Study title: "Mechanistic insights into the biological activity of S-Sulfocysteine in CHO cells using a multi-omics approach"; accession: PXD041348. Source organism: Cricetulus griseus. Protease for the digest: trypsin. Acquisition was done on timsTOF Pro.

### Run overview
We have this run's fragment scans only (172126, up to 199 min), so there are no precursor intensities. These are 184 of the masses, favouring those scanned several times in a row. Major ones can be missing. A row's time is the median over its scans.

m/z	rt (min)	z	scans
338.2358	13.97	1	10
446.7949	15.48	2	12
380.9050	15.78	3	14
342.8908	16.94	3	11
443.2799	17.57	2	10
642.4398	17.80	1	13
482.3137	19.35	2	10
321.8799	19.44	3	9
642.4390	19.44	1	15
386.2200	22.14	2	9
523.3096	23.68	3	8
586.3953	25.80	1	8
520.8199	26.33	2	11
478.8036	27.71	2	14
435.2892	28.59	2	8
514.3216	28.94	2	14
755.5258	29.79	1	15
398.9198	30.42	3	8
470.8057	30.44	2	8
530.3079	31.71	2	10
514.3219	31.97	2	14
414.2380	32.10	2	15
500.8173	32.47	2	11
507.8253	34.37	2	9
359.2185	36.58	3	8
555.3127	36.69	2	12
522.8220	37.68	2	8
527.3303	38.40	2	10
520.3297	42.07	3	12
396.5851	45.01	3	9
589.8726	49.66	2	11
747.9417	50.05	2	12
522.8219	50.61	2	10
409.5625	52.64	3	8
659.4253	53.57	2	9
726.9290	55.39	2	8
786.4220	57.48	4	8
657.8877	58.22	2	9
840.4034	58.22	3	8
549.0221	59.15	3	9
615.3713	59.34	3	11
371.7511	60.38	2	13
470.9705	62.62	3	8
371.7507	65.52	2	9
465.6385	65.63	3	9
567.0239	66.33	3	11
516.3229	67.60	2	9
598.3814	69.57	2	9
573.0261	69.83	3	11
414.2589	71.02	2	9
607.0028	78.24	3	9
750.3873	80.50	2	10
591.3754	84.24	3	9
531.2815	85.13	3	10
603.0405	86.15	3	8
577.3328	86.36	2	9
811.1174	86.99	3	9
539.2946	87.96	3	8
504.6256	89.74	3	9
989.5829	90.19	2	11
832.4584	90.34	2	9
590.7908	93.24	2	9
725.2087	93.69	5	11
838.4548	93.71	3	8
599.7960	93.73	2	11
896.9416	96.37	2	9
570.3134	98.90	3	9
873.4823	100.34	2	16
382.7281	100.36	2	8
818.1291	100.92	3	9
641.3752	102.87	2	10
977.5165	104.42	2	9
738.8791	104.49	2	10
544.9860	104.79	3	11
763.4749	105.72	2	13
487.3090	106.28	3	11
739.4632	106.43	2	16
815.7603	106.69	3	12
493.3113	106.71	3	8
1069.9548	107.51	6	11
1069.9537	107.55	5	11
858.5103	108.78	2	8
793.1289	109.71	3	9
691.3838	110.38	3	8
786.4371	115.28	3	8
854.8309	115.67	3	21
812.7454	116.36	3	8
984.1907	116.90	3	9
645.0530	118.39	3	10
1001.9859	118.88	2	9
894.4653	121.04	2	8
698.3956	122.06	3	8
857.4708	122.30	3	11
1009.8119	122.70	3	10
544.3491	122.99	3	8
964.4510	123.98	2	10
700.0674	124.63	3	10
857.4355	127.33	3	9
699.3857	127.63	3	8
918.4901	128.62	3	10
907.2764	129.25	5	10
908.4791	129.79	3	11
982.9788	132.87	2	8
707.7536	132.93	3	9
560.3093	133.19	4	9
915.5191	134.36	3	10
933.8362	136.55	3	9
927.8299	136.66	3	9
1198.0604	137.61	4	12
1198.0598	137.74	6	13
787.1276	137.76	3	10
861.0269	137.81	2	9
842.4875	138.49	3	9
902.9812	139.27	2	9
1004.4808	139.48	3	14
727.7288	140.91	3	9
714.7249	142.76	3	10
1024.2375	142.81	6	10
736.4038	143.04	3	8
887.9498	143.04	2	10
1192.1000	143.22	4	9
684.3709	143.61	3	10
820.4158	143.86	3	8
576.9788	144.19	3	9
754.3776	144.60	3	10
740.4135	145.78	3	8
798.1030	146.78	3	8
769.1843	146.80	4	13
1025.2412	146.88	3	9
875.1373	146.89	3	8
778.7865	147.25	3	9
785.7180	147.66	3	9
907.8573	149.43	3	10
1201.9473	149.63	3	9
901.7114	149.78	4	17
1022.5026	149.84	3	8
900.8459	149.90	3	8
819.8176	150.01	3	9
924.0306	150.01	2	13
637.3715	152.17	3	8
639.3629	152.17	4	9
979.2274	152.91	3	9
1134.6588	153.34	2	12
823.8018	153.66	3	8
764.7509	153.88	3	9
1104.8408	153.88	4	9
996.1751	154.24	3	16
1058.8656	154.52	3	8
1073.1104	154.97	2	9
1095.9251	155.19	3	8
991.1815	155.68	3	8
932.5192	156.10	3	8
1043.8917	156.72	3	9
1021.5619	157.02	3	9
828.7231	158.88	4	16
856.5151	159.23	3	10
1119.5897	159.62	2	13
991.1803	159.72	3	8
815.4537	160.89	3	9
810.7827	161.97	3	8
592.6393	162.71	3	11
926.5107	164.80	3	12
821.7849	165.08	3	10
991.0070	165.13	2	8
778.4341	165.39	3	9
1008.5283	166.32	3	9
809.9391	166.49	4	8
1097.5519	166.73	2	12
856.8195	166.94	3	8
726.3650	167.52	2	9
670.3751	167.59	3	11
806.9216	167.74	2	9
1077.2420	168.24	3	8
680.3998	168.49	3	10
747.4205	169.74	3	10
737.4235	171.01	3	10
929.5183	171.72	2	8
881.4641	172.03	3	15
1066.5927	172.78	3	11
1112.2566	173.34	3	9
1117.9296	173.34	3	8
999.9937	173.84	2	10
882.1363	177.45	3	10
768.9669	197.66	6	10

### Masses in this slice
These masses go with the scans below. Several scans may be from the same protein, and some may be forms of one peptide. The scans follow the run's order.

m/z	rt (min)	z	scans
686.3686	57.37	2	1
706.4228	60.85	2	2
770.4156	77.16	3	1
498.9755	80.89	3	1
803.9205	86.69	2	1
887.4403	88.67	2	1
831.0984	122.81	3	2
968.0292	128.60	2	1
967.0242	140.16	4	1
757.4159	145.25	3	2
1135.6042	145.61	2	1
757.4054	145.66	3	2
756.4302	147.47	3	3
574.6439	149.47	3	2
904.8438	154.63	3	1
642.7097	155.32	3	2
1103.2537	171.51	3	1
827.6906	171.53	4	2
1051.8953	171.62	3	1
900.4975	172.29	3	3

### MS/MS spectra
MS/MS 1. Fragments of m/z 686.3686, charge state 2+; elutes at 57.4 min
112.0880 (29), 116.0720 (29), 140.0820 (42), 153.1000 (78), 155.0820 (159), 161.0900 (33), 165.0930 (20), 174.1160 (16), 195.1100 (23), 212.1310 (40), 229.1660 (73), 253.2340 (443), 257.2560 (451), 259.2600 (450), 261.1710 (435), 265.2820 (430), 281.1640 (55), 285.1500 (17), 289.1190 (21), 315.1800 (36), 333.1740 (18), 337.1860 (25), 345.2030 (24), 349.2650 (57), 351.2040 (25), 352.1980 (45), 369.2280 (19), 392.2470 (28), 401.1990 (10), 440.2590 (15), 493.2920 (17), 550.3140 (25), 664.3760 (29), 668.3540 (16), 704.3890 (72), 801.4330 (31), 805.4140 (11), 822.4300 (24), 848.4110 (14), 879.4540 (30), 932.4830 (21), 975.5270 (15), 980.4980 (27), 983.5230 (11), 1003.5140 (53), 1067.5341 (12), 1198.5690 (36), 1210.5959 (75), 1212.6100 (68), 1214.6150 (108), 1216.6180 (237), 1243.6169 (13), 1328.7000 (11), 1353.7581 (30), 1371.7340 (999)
Call: [TMTpro]-STGPGPMAPPR (85%); none of these (15%)
Matched peaks:
112.0880: imm R-17
352.1980: y3-17
369.2280: y3
392.2470: b1
440.2590: y4
493.2920: b2
550.3140: b3
668.3540: y6
704.3890: b5
801.4330: b6
805.4140: y8-17
822.4300: y8
879.4540: y9
932.4830: b7
975.5270: a8
980.4980: y10
1003.5140: b8
1371.7340: p

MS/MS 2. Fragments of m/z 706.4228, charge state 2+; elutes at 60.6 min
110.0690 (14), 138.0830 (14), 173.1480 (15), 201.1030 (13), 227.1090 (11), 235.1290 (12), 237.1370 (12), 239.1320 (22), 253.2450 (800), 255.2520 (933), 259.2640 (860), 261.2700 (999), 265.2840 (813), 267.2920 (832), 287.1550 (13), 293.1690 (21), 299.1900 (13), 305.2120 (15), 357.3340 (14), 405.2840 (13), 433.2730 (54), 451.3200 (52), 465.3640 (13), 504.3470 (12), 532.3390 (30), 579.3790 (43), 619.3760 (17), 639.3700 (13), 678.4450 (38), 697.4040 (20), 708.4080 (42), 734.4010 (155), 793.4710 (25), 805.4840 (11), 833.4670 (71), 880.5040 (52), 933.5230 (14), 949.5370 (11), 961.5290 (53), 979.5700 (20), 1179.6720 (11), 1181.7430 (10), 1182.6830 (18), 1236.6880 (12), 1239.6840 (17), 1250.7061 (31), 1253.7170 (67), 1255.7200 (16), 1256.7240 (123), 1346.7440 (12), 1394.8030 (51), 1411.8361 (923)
Call: [TMTpro]-QVSDVQK[TMTpro] (90%)
Matched peaks:
305.2120: cleaved tag
433.2730: b1
451.3200: y1
504.3470: a2
532.3390: b2
579.3790: y2
619.3760: b3
678.4450: y3
734.4010: b4
793.4710: y4
833.4670: b5
880.5040: y5
961.5290: b6
979.5700: y6
1411.8361: p

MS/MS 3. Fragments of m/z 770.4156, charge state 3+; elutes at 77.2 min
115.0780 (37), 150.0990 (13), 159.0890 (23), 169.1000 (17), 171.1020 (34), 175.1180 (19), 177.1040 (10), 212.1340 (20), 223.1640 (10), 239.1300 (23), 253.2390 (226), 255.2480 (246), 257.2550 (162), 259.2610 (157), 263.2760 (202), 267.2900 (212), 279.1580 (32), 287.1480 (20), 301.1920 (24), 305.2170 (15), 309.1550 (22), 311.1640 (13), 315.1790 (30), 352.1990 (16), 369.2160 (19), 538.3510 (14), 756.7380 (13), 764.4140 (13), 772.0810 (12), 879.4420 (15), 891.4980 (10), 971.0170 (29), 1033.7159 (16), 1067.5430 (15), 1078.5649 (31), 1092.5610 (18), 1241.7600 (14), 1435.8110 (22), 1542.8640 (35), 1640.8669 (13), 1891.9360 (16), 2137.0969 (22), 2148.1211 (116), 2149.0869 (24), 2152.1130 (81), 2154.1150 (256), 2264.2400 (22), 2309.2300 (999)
Call: [TMTpro]-IVAERPGTNSTGPGPMAPPR (90%)
Matched peaks:
175.1180: y1
352.1990: y3-17
764.4140: p-18^3
879.4420: y9
971.0170: b17^2
1067.5430: y11
1891.9360: y19
2309.2300: p

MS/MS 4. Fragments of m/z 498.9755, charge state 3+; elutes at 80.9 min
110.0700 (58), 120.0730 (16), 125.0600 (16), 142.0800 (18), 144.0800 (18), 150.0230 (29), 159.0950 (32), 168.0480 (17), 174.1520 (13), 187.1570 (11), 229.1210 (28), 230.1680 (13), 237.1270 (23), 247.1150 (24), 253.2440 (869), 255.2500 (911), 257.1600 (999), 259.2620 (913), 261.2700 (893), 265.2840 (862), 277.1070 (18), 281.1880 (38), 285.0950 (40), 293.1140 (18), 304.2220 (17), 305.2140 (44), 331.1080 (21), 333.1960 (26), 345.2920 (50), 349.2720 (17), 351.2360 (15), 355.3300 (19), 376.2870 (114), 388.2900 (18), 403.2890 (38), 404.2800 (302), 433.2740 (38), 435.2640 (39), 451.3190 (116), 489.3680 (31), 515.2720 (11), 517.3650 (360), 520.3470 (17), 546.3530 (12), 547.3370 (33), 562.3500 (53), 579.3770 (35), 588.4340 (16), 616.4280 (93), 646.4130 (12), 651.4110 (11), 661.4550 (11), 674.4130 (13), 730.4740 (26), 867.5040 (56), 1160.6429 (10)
Call: [TMTpro]-VLVNDAQK[TMTpro] (99%)
Matched peaks:
305.2140: cleaved tag
376.2870: a1
404.2800: b1
451.3190: y1
489.3680: a2
517.3650: b2
562.3500: y2-17
579.3770: y2
588.4340: a3
616.4280: b3
730.4740: b4

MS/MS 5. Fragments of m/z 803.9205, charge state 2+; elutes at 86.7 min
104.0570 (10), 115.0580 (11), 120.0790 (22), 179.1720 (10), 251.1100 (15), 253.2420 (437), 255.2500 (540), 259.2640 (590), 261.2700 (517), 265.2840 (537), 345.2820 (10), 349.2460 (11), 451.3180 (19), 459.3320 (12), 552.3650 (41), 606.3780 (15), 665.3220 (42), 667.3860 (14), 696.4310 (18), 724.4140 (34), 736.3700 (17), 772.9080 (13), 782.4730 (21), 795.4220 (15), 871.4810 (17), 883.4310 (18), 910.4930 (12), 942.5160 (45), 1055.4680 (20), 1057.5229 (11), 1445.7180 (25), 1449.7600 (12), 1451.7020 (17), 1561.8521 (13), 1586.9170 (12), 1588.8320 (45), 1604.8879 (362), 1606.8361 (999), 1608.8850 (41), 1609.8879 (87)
Call: [TMTpro]-MNDAFGDTK[TMTpro] (90%)
Matched peaks:
120.0790: imm F
451.3180: y1
552.3650: y2
665.3220: b3
667.3860: y3
724.4140: y4
871.4810: y5
883.4310: b5
942.5160: y6
1055.4680: b7
1606.8361: p

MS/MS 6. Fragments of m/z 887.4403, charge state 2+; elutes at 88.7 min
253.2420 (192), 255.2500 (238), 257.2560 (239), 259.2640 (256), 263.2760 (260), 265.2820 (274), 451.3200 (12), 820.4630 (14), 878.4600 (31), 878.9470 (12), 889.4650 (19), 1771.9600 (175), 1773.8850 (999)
Call: [TMTpro]-SFC[Carbamidomethyl]QSYDMK[TMTpro] (60%); none of these (40%)
Matched peaks:
451.3200: y1
878.9470: p-17^2
1773.8850: p

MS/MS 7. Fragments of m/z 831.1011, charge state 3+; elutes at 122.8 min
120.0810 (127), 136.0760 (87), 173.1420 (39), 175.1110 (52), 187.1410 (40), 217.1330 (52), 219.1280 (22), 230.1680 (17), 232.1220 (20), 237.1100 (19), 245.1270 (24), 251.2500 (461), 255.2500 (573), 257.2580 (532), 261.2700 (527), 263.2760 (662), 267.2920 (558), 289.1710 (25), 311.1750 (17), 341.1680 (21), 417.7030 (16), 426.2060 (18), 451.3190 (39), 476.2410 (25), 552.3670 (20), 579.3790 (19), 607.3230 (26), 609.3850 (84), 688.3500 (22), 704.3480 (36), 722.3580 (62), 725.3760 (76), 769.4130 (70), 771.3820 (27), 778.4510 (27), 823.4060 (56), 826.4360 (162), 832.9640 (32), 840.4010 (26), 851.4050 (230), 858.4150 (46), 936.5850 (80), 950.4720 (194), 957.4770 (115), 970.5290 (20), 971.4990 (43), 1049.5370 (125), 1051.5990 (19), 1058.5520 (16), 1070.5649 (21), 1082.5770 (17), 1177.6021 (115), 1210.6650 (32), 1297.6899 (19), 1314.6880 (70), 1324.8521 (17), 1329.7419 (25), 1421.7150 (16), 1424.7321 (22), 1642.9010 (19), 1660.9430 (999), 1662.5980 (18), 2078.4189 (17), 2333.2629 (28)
Call: [TMTpro]-ENSSEVVQPFLMGC[Carbamidomethyl]GTK[TMTpro] (99%)
Matched peaks:
120.0810: imm F
451.3190: y1
552.3670: y2
609.3850: y3
704.3480: b4-18
722.3580: b4
769.4130: y4
823.4060: a5
826.4360: y5
851.4050: b5
950.4720: b6
957.4770: y6
1049.5370: b7
1070.5649: y7
1177.6021: b8
1314.6880: y9
1421.7150: b10
1424.7321: y10-18

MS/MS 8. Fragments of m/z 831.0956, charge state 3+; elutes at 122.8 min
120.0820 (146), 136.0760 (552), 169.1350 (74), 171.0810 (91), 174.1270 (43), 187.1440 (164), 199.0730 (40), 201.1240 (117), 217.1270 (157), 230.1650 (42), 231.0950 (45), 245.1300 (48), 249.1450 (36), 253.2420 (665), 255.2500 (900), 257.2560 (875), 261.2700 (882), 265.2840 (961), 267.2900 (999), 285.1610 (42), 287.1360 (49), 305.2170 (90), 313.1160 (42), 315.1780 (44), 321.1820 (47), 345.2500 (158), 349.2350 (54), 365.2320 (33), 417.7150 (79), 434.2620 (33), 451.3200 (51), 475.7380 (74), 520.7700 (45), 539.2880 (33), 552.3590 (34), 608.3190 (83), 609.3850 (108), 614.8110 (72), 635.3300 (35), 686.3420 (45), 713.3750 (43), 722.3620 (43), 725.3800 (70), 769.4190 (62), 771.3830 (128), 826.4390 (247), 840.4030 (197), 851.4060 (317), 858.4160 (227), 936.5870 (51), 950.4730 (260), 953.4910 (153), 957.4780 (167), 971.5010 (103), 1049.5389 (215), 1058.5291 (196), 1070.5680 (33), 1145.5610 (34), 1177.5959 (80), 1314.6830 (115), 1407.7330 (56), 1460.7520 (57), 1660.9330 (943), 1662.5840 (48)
The same precursor as scan 7 and at about the same time. Recurring here: that scan's y1, y2, y3, y4, y5, y6, y7 and y9.
Call: [TMTpro]-ENSSEVVQPFLMGC[Carbamidomethyl]GTK[TMTpro] (99%)
Matched peaks:
120.0820: imm F
434.2620: b1
451.3200: y1
552.3590: y2
609.3850: y3
635.3300: b3
722.3620: b4
769.4190: y4
826.4390: y5
851.4060: b5
950.4730: b6
957.4780: y6
1049.5389: b7
1070.5680: y7
1177.5959: b8
1314.6830: y9

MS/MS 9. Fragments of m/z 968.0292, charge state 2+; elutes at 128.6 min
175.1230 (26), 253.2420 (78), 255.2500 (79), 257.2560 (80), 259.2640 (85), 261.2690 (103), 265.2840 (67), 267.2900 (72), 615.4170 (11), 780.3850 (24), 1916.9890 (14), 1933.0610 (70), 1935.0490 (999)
Call: [TMTpro]-SMEQPGGTLDLTLIR (60%); none of these (40%)
Matched peaks:
615.4170: y5
780.3850: b4
1935.0490: p

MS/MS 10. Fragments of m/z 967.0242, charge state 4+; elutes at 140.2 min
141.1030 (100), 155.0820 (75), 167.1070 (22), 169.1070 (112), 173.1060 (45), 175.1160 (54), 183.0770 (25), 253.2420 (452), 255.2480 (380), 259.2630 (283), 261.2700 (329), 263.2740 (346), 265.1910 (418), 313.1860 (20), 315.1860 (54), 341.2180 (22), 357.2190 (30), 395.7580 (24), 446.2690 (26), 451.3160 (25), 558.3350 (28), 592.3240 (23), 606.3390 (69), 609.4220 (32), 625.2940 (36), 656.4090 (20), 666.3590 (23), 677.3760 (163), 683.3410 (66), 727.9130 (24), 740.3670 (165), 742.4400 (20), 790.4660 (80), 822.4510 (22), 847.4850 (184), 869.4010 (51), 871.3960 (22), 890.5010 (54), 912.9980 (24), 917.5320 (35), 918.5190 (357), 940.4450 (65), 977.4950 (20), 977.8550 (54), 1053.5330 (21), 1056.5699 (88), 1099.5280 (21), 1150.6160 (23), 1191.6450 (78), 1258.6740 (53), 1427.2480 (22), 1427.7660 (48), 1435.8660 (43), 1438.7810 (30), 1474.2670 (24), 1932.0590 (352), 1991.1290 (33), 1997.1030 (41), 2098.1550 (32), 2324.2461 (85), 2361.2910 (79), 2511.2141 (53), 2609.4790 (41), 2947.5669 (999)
Call: [TMTpro]-TEAAIGAPPAATEGPETK[TMTpro]PVLMALAEGPGAEGPR (90%)
Matched peaks:
175.1160: y1
313.1860: internal AAIG
606.3390: b3
677.3760: b4
683.3410: y7
740.3670: y8
790.4660: b5
847.4850: b6
869.4010: y9
918.5190: b7
940.4450: y10
1053.5330: y11
1474.2670: y27^2
1997.1030: y17
2098.1550: y18
2324.2461: y20
2947.5669: y27

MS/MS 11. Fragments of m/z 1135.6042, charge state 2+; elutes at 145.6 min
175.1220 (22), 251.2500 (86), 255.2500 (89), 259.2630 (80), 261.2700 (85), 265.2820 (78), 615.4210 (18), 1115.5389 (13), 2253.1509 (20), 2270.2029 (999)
Call: [TMTpro]-STFSMEQPGGTLDLTLIR (60%); none of these (40%)
Matched peaks:
175.1220: y1
615.4210: y5
1115.5389: b7
2270.2029: p

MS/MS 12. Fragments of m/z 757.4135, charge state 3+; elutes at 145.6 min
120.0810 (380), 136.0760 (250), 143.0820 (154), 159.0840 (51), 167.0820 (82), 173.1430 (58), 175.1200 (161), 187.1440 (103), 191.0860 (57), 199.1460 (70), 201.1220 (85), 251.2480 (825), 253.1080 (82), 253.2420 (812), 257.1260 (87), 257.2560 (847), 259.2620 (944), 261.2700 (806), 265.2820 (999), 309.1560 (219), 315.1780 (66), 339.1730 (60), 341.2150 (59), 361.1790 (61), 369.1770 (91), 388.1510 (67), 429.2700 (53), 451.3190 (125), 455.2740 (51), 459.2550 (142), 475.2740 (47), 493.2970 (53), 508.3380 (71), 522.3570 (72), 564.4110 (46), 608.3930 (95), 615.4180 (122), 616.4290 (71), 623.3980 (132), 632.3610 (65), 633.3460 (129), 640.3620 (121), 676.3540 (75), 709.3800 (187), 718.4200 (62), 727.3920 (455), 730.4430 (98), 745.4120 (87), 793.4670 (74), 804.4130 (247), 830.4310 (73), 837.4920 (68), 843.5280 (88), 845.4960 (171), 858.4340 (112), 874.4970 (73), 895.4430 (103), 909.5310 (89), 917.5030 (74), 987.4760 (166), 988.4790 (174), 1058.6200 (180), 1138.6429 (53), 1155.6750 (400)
Call: [TMTpro]-STFSMEQPGGTLDLTLIR (90%)
Matched peaks:
120.0810: imm F
175.1200: y1
493.2970: b2
615.4180: y5
640.3620: b3
709.3800: b4-18
727.3920: b4
730.4430: y6
843.5280: y7
858.4340: b5
987.4760: b6
988.4790: b6 isotope
1058.6200: y10
1138.6429: y11-17
1155.6750: y11

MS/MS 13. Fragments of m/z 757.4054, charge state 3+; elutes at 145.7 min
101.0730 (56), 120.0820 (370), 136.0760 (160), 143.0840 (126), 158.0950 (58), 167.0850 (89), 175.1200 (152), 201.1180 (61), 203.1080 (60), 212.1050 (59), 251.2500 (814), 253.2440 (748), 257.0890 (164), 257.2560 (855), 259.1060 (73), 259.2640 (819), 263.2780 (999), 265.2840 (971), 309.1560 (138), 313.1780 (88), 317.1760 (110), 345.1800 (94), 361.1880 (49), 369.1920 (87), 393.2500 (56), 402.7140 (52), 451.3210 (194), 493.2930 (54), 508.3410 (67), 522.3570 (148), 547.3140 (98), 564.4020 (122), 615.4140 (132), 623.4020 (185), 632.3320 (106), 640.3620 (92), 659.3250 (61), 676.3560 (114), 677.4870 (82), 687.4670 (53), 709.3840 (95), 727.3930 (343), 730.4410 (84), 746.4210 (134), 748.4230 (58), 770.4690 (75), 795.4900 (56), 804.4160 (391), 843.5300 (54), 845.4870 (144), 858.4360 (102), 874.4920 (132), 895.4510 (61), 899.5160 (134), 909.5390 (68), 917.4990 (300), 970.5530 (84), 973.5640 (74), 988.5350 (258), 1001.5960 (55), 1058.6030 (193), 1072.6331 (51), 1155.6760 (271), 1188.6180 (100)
Same precursor as scan 12 and at about the same time. Shared peaks include scan 12's b4, b5, y1, y5, y6, y7, y10 and y11.
Call: [TMTpro]-STFSMEQPGGTLDLTLIR (99%)
Matched peaks:
120.0820: imm F
158.0950: y1-17
175.1200: y1
493.2930: b2
615.4140: y5
640.3620: b3
709.3840: b4-18
727.3930: b4
730.4410: y6
843.5300: y7
858.4360: b5
1001.5960: y9
1058.6030: y10
1155.6760: y11

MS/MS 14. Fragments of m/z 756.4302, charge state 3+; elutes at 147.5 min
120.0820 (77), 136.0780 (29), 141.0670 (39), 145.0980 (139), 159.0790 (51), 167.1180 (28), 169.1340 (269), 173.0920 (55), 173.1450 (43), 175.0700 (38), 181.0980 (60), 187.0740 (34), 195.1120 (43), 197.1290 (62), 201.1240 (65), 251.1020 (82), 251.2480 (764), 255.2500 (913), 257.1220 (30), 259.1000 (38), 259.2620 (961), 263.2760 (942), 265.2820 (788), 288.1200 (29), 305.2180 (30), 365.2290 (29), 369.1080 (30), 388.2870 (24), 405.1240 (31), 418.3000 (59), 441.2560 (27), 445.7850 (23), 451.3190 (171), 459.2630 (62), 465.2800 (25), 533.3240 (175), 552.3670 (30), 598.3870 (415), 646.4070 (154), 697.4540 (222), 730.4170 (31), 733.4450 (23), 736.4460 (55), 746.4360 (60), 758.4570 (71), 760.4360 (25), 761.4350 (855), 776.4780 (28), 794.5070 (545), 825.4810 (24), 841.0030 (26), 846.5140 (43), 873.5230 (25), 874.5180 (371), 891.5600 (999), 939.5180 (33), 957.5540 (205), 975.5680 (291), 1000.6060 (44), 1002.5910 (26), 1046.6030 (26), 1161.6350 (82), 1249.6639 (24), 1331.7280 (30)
Call: [TMTpro]-LDLDLTADSQPPVFK[TMTpro] (99%)
Matched peaks:
120.0820: imm F
145.0980: internal TA-28
167.1180: internal PP-28
169.1340: internal PV-28
173.0920: internal TA
195.1120: internal PP
197.1290: internal PV
288.1200: internal TAD
418.3000: b1
451.3190: y1
533.3240: b2
598.3870: y2
646.4070: b3
697.4540: y3
733.4450: a4
761.4350: b4
794.5070: y4
874.5180: b5
891.5600: y5
957.5540: b6-18
975.5680: b6
1002.5910: y6-17
1046.6030: b7
1161.6350: b8

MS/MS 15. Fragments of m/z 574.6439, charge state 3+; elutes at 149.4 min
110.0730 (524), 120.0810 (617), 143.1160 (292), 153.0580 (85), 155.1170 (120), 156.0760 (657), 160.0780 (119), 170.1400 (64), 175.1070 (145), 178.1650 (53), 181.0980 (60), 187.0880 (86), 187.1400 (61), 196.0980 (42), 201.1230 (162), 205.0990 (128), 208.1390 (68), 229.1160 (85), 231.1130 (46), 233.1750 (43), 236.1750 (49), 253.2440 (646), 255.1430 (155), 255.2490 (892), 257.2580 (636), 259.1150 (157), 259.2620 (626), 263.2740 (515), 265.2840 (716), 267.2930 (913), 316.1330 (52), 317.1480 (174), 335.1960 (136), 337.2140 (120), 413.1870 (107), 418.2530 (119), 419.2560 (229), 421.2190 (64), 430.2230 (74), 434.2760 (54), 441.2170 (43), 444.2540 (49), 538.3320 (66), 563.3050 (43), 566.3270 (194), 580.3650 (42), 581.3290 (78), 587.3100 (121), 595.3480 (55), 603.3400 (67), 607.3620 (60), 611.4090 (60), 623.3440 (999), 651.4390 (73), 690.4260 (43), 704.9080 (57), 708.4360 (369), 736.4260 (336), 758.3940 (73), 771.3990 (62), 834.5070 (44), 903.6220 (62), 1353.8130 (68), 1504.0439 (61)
Call: none found

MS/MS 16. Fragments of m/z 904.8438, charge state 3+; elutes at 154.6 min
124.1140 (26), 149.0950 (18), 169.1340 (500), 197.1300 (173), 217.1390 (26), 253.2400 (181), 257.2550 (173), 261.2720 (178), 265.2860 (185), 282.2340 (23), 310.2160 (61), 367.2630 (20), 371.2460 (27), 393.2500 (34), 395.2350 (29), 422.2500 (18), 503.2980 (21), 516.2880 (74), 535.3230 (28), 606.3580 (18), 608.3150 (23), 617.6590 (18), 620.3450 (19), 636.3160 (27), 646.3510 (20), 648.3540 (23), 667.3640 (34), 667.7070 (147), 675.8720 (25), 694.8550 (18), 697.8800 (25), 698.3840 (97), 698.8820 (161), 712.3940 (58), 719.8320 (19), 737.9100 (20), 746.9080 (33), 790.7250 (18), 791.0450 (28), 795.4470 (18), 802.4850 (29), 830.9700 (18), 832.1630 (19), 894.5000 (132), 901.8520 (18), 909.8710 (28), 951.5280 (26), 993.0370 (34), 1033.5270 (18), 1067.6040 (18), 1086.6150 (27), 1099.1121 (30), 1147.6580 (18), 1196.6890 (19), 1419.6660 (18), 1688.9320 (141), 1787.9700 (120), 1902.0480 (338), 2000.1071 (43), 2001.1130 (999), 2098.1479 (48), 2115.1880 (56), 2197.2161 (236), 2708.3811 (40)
Call: [TMTpro]-DSEK[TMTpro]PETPPVVNVPVPVLMG (99%)
Matched peaks:
169.1340: internal PV-28
197.1300: internal PV
393.2500: internal PPVV
516.2880: y5
606.3580: internal PPVVNV
608.3150: a3
636.3160: b3
698.3840: b7^2
698.8820: b7^2 isotope
712.3940: y7
737.9100: b8-18^2
746.9080: b8^2
795.4470: b9^2
894.5000: b11^2
951.5280: b12^2
1099.1121: b15^2
1147.6580: b16^2
1688.9320: b10
1787.9700: b11
1902.0480: b12
2001.1130: b13
2098.1479: b14
2197.2161: b15

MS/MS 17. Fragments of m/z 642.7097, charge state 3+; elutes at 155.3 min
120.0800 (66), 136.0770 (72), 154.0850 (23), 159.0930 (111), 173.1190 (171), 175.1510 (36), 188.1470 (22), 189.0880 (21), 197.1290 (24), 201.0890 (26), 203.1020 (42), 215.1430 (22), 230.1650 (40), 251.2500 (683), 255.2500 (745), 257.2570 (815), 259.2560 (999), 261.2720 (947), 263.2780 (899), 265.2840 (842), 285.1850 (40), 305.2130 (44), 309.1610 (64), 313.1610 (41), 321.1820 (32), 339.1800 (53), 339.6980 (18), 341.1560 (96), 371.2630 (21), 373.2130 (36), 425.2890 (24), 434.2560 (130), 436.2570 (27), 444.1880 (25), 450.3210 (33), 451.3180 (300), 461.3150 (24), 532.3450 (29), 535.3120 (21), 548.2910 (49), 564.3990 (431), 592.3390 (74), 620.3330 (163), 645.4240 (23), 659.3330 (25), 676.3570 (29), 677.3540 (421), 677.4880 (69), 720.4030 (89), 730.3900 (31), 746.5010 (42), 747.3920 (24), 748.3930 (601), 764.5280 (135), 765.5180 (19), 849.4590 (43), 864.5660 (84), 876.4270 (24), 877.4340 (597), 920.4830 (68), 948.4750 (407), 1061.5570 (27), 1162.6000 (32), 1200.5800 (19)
Call: [TMTpro]-EWGAEALTSLIK[TMTpro] (99%)
Matched peaks:
159.0930: imm W
305.2130: cleaved tag
434.2560: b1
444.1880: internal WGAE
451.3180: y1
564.3990: y2
592.3390: a2
620.3330: b2
677.3540: b3
677.4880: y3
730.3900: b4-18
746.5010: y4-18
748.3930: b4
764.5280: y4
877.4340: b5
920.4830: a6
948.4750: b6
1061.5570: b7
1162.6000: b8

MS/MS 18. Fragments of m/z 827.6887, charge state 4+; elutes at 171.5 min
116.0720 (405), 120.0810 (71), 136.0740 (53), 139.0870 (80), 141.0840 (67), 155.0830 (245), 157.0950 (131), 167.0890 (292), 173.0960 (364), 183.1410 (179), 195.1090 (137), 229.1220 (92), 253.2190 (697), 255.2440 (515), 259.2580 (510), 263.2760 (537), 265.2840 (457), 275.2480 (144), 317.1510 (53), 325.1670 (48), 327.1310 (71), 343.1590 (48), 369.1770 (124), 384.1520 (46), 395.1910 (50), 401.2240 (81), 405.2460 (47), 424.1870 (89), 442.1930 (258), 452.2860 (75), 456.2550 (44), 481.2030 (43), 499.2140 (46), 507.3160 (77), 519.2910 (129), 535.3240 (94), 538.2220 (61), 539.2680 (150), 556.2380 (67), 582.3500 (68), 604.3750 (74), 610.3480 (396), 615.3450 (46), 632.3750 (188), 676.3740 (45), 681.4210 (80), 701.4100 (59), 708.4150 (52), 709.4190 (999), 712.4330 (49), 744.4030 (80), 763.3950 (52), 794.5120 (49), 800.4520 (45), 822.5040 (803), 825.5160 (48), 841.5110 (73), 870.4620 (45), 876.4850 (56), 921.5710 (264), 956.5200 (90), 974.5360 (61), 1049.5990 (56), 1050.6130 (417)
Call: [TMTpro]-FSAVLVEPPPLNLPSASLSSQELAGGPGDGP (90%)
Matched peaks:
116.0720: y1
120.0810: imm F
155.0830: y2-18
327.1310: y4-18
343.1590: internal PSAS
405.2460: internal PPPL
424.1870: y5-18
442.1930: y5
452.2860: b1
481.2030: y6-18
499.2140: y6
519.2910: internal PPPLN
535.3240: internal PPLNL
538.2220: y7-18
556.2380: y7
610.3480: b3
632.3750: internal PPPLNL
681.4210: a4
709.4190: b4
794.5120: a5
822.5040: b5
921.5710: b6
1050.6130: b7

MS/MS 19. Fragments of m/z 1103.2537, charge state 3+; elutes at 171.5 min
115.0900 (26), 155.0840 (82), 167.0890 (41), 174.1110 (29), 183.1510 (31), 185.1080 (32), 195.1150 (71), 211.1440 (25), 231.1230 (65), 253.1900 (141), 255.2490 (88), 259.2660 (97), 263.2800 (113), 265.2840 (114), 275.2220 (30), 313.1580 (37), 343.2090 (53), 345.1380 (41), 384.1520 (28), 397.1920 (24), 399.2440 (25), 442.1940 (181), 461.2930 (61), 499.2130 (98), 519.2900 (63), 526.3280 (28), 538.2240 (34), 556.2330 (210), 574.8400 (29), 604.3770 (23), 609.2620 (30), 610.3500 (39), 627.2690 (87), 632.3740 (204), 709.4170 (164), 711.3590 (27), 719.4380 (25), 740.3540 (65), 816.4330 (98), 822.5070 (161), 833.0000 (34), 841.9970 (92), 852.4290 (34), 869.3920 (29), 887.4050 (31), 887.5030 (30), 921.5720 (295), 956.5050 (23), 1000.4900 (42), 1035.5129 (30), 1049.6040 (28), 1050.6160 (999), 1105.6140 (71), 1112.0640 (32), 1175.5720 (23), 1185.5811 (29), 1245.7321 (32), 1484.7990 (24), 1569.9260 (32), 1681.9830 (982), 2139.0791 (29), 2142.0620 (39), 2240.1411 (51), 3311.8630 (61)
The same neutral mass as scan 18, at another charge and at about the same time. The peaks in common include that scan's b3, b4, b5, b6, b7, y5, y6 and y7.
Call: [TMTpro]-FSAVLVEPPPLNLPSASLSSQELAGGPGDGP (90%)
Matched peaks:
211.1440: internal PL
345.1380: y4
442.1940: y5
499.2130: y6
519.2900: internal PPPLN
538.2240: y7-18
556.2330: y7
609.2620: y8-18
610.3500: b3
627.2690: y8
632.3740: internal PPPLNL
709.4170: b4
740.3540: y9
822.5070: b5
869.3920: y10
921.5720: b6
1050.6160: b7
1681.9830: b13
2240.1411: y24-18

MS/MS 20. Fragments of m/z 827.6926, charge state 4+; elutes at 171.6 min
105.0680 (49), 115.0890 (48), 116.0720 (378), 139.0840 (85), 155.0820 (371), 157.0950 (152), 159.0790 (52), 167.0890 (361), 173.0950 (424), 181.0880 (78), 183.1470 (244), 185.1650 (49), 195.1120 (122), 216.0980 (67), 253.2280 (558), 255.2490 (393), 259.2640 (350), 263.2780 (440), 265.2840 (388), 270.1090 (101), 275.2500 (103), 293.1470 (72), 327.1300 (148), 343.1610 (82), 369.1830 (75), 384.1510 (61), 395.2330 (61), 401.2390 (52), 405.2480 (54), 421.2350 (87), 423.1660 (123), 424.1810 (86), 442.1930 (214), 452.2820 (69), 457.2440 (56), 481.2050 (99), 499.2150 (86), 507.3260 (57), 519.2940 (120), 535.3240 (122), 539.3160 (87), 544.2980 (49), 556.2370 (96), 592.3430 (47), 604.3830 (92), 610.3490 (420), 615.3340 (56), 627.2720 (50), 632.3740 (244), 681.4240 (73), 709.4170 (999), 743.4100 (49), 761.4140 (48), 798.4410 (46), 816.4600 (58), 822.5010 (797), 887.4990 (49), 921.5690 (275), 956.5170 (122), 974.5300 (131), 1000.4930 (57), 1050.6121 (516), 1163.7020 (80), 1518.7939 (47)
The same neutral mass as scan 19, in a different charge state and at about the same time. Shared peaks include that scan's b4, b5, b6, b7, y5, y6, y7 and y8.
Call: [TMTpro]-FSAVLVEPPPLNLPSASLSSQELAGGPGDGP (90%)
Matched peaks:
116.0720: y1
155.0820: y2-18
173.0950: y2
195.1120: internal PP
216.0980: internal SQ
270.1090: y3-18
327.1300: y4-18
343.1610: internal PSAS
405.2480: internal PPPL
424.1810: y5-18
442.1930: y5
452.2820: b1
481.2050: y6-18
499.2150: y6
519.2940: internal PPPLN
535.3240: internal PPLNL
539.3160: b2
556.2370: y7
592.3430: b3-18
610.3490: b3
627.2720: y8
632.3740: internal PPPLNL
681.4240: a4
709.4170: b4
822.5010: b5
921.5690: b6
1050.6121: b7

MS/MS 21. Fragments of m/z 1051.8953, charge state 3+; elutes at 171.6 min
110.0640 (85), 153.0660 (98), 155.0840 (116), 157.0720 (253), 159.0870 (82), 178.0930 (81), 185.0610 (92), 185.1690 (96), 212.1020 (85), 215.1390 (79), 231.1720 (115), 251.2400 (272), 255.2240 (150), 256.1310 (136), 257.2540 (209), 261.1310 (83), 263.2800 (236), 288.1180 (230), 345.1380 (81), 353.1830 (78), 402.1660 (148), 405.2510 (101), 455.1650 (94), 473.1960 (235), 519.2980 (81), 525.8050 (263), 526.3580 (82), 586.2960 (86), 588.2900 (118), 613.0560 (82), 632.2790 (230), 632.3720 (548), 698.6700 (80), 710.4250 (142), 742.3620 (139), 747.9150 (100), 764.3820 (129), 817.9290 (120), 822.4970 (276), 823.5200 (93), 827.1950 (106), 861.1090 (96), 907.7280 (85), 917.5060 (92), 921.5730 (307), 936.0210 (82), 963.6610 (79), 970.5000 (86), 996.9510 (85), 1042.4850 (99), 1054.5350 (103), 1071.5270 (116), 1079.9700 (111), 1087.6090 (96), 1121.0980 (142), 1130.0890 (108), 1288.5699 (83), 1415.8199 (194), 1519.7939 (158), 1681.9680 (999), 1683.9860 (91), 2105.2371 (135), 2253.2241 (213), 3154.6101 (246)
Relative to scan 18, the neutral mass is about 154.06 Da lighter. Recurring here: scan 18's b5 and b6. Shifted by that mass: scan 18's y7 to 402.1660 (y5 here).
Call: [TMTpro]-FSAVLVEPPPLNLPSASLSSQELAGGPGD (90%)
Matched peaks:
212.1020: internal GGP
288.1180: y3
345.1380: y4
402.1660: y5
473.1960: y6
632.3720: internal PPPLNL
822.4970: b5
921.5730: b6
1288.5699: y14
1681.9680: b13

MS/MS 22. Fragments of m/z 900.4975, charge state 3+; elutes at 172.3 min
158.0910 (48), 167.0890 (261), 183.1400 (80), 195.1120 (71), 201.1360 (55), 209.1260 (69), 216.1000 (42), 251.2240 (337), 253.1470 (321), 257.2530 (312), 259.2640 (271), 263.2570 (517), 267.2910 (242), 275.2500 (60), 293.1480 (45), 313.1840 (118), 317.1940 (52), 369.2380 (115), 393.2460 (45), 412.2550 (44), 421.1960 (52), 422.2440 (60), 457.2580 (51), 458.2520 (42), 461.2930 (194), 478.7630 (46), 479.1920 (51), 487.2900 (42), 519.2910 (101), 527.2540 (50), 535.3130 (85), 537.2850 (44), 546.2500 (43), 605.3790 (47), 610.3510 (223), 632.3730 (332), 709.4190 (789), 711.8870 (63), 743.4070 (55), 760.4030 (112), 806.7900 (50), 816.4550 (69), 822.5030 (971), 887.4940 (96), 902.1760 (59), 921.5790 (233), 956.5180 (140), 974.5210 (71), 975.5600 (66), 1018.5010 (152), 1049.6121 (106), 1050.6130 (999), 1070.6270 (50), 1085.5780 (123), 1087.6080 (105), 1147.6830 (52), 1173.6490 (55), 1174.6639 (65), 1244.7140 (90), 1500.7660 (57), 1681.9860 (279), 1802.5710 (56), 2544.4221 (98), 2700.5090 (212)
Compared with scan 21, this peptide measures about 454.19 Da lighter. Recurring here: scan 21's b5, b6 and b13.
Call: [TMTpro]-FSAVLVEPPPLNLPSASLSSQEL (90%)
Matched peaks:
519.2910: internal PPPLN
610.3510: b3
632.3730: internal PPPLNL
709.4190: b4
822.5030: b5
921.5790: b6
1018.5010: y10
1050.6130: b7
1147.6830: b8
1244.7140: b9
1681.9860: b13

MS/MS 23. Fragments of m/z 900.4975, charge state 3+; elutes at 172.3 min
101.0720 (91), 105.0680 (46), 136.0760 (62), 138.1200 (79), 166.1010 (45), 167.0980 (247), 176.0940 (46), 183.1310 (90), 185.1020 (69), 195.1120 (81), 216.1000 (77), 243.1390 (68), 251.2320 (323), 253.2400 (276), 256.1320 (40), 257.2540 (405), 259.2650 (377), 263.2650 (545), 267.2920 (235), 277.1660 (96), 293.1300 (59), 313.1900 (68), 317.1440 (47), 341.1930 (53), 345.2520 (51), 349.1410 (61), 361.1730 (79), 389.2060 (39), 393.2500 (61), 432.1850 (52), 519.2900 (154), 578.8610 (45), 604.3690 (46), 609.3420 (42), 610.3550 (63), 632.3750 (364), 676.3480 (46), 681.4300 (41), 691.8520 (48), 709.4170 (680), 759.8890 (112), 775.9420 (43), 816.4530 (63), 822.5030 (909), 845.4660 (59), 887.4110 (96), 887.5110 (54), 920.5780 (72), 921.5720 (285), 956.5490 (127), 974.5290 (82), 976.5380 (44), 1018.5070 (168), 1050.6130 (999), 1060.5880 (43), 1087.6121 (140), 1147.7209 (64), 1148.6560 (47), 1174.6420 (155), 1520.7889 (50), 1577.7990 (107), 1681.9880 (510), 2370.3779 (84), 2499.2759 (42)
The same precursor as scan 22 and at about the same time. The peaks in common include scan 22's b3, b4, b5, b6, b7, b13 and y10.
Call: [TMTpro]-FSAVLVEPPPLNLPSASLSSQEL (90%)
Matched peaks:
101.0720: imm Q
389.2060: y3
519.2900: internal PPPLN
610.3550: b3
632.3750: internal PPPLNL
676.3480: y6
709.4170: b4
822.5030: b5
921.5720: b6
1018.5070: y10
1050.6130: b7
1681.9880: b13

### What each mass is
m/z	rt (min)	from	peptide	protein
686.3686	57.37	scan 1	[TMTpro]-STGPGPMAPPR	Trim28
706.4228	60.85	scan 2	[TMTpro]-QVSDVQK[TMTpro]	Trim28
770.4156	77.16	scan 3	[TMTpro]-IVAERPGTNSTGPGPMAPPR	Trim28
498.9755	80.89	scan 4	[TMTpro]-VLVNDAQK[TMTpro]	Trim28
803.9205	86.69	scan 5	[TMTpro]-MNDAFGDTK[TMTpro]	Trim28
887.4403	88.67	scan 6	[TMTpro]-SFC[Carbamidomethyl]QSYDMK[TMTpro] (uncertain)	Mon2, if the peptide is right
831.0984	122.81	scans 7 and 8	[TMTpro]-ENSSEVVQPFLMGC[Carbamidomethyl]GTK[TMTpro]	Mon2
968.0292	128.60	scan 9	[TMTpro]-SMEQPGGTLDLTLIR (uncertain)	Trim28, if the peptide is right
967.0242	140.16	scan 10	[TMTpro]-TEAAIGAPPAATEGPETK[TMTpro]PVLMALAEGPGAEGPR	Trim28
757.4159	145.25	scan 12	[TMTpro]-STFSMEQPGGTLDLTLIR	Trim28
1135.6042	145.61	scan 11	[TMTpro]-STFSMEQPGGTLDLTLIR (uncertain)	Trim28, if the peptide is right
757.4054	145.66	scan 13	[TMTpro]-STFSMEQPGGTLDLTLIR	Trim28
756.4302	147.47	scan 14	[TMTpro]-LDLDLTADSQPPVFK[TMTpro]	Trim28
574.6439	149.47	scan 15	not assigned	-
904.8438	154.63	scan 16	[TMTpro]-DSEK[TMTpro]PETPPVVNVPVPVLMG	Mon2
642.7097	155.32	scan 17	[TMTpro]-EWGAEALTSLIK[TMTpro]	Mon2
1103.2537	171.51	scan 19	[TMTpro]-FSAVLVEPPPLNLPSASLSSQELAGGPGDGP	Trim28
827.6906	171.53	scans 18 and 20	[TMTpro]-FSAVLVEPPPLNLPSASLSSQELAGGPGDGP	Trim28
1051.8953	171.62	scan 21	[TMTpro]-FSAVLVEPPPLNLPSASLSSQELAGGPGD	Trim28
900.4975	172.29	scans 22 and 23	[TMTpro]-FSAVLVEPPPLNLPSASLSSQEL	Trim28

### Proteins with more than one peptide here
- Scans 1, 2, 3, 4, 5, 10, 12, 13, 14, 18, 19, 20, 21, 22 and 23: 11 peptides of Transcription intermediary factor 1-beta (Trim28, A0A9J7GN51). These scans cover residues 604-610, 633-640, 729-748, 813-827, 878-911, 1047-1064 and 1116-1155 of its 1155 residues. Scans 9 and 11 may belong here too.
- Scans 7, 8, 16 and 17: 3 peptides of Protein MON2 homolog (Mon2, A0A8C2M3H0). These scans cover residues 62-78, 831-842 and 1179-1198 of its 1716 residues. Scan 6 may belong here too.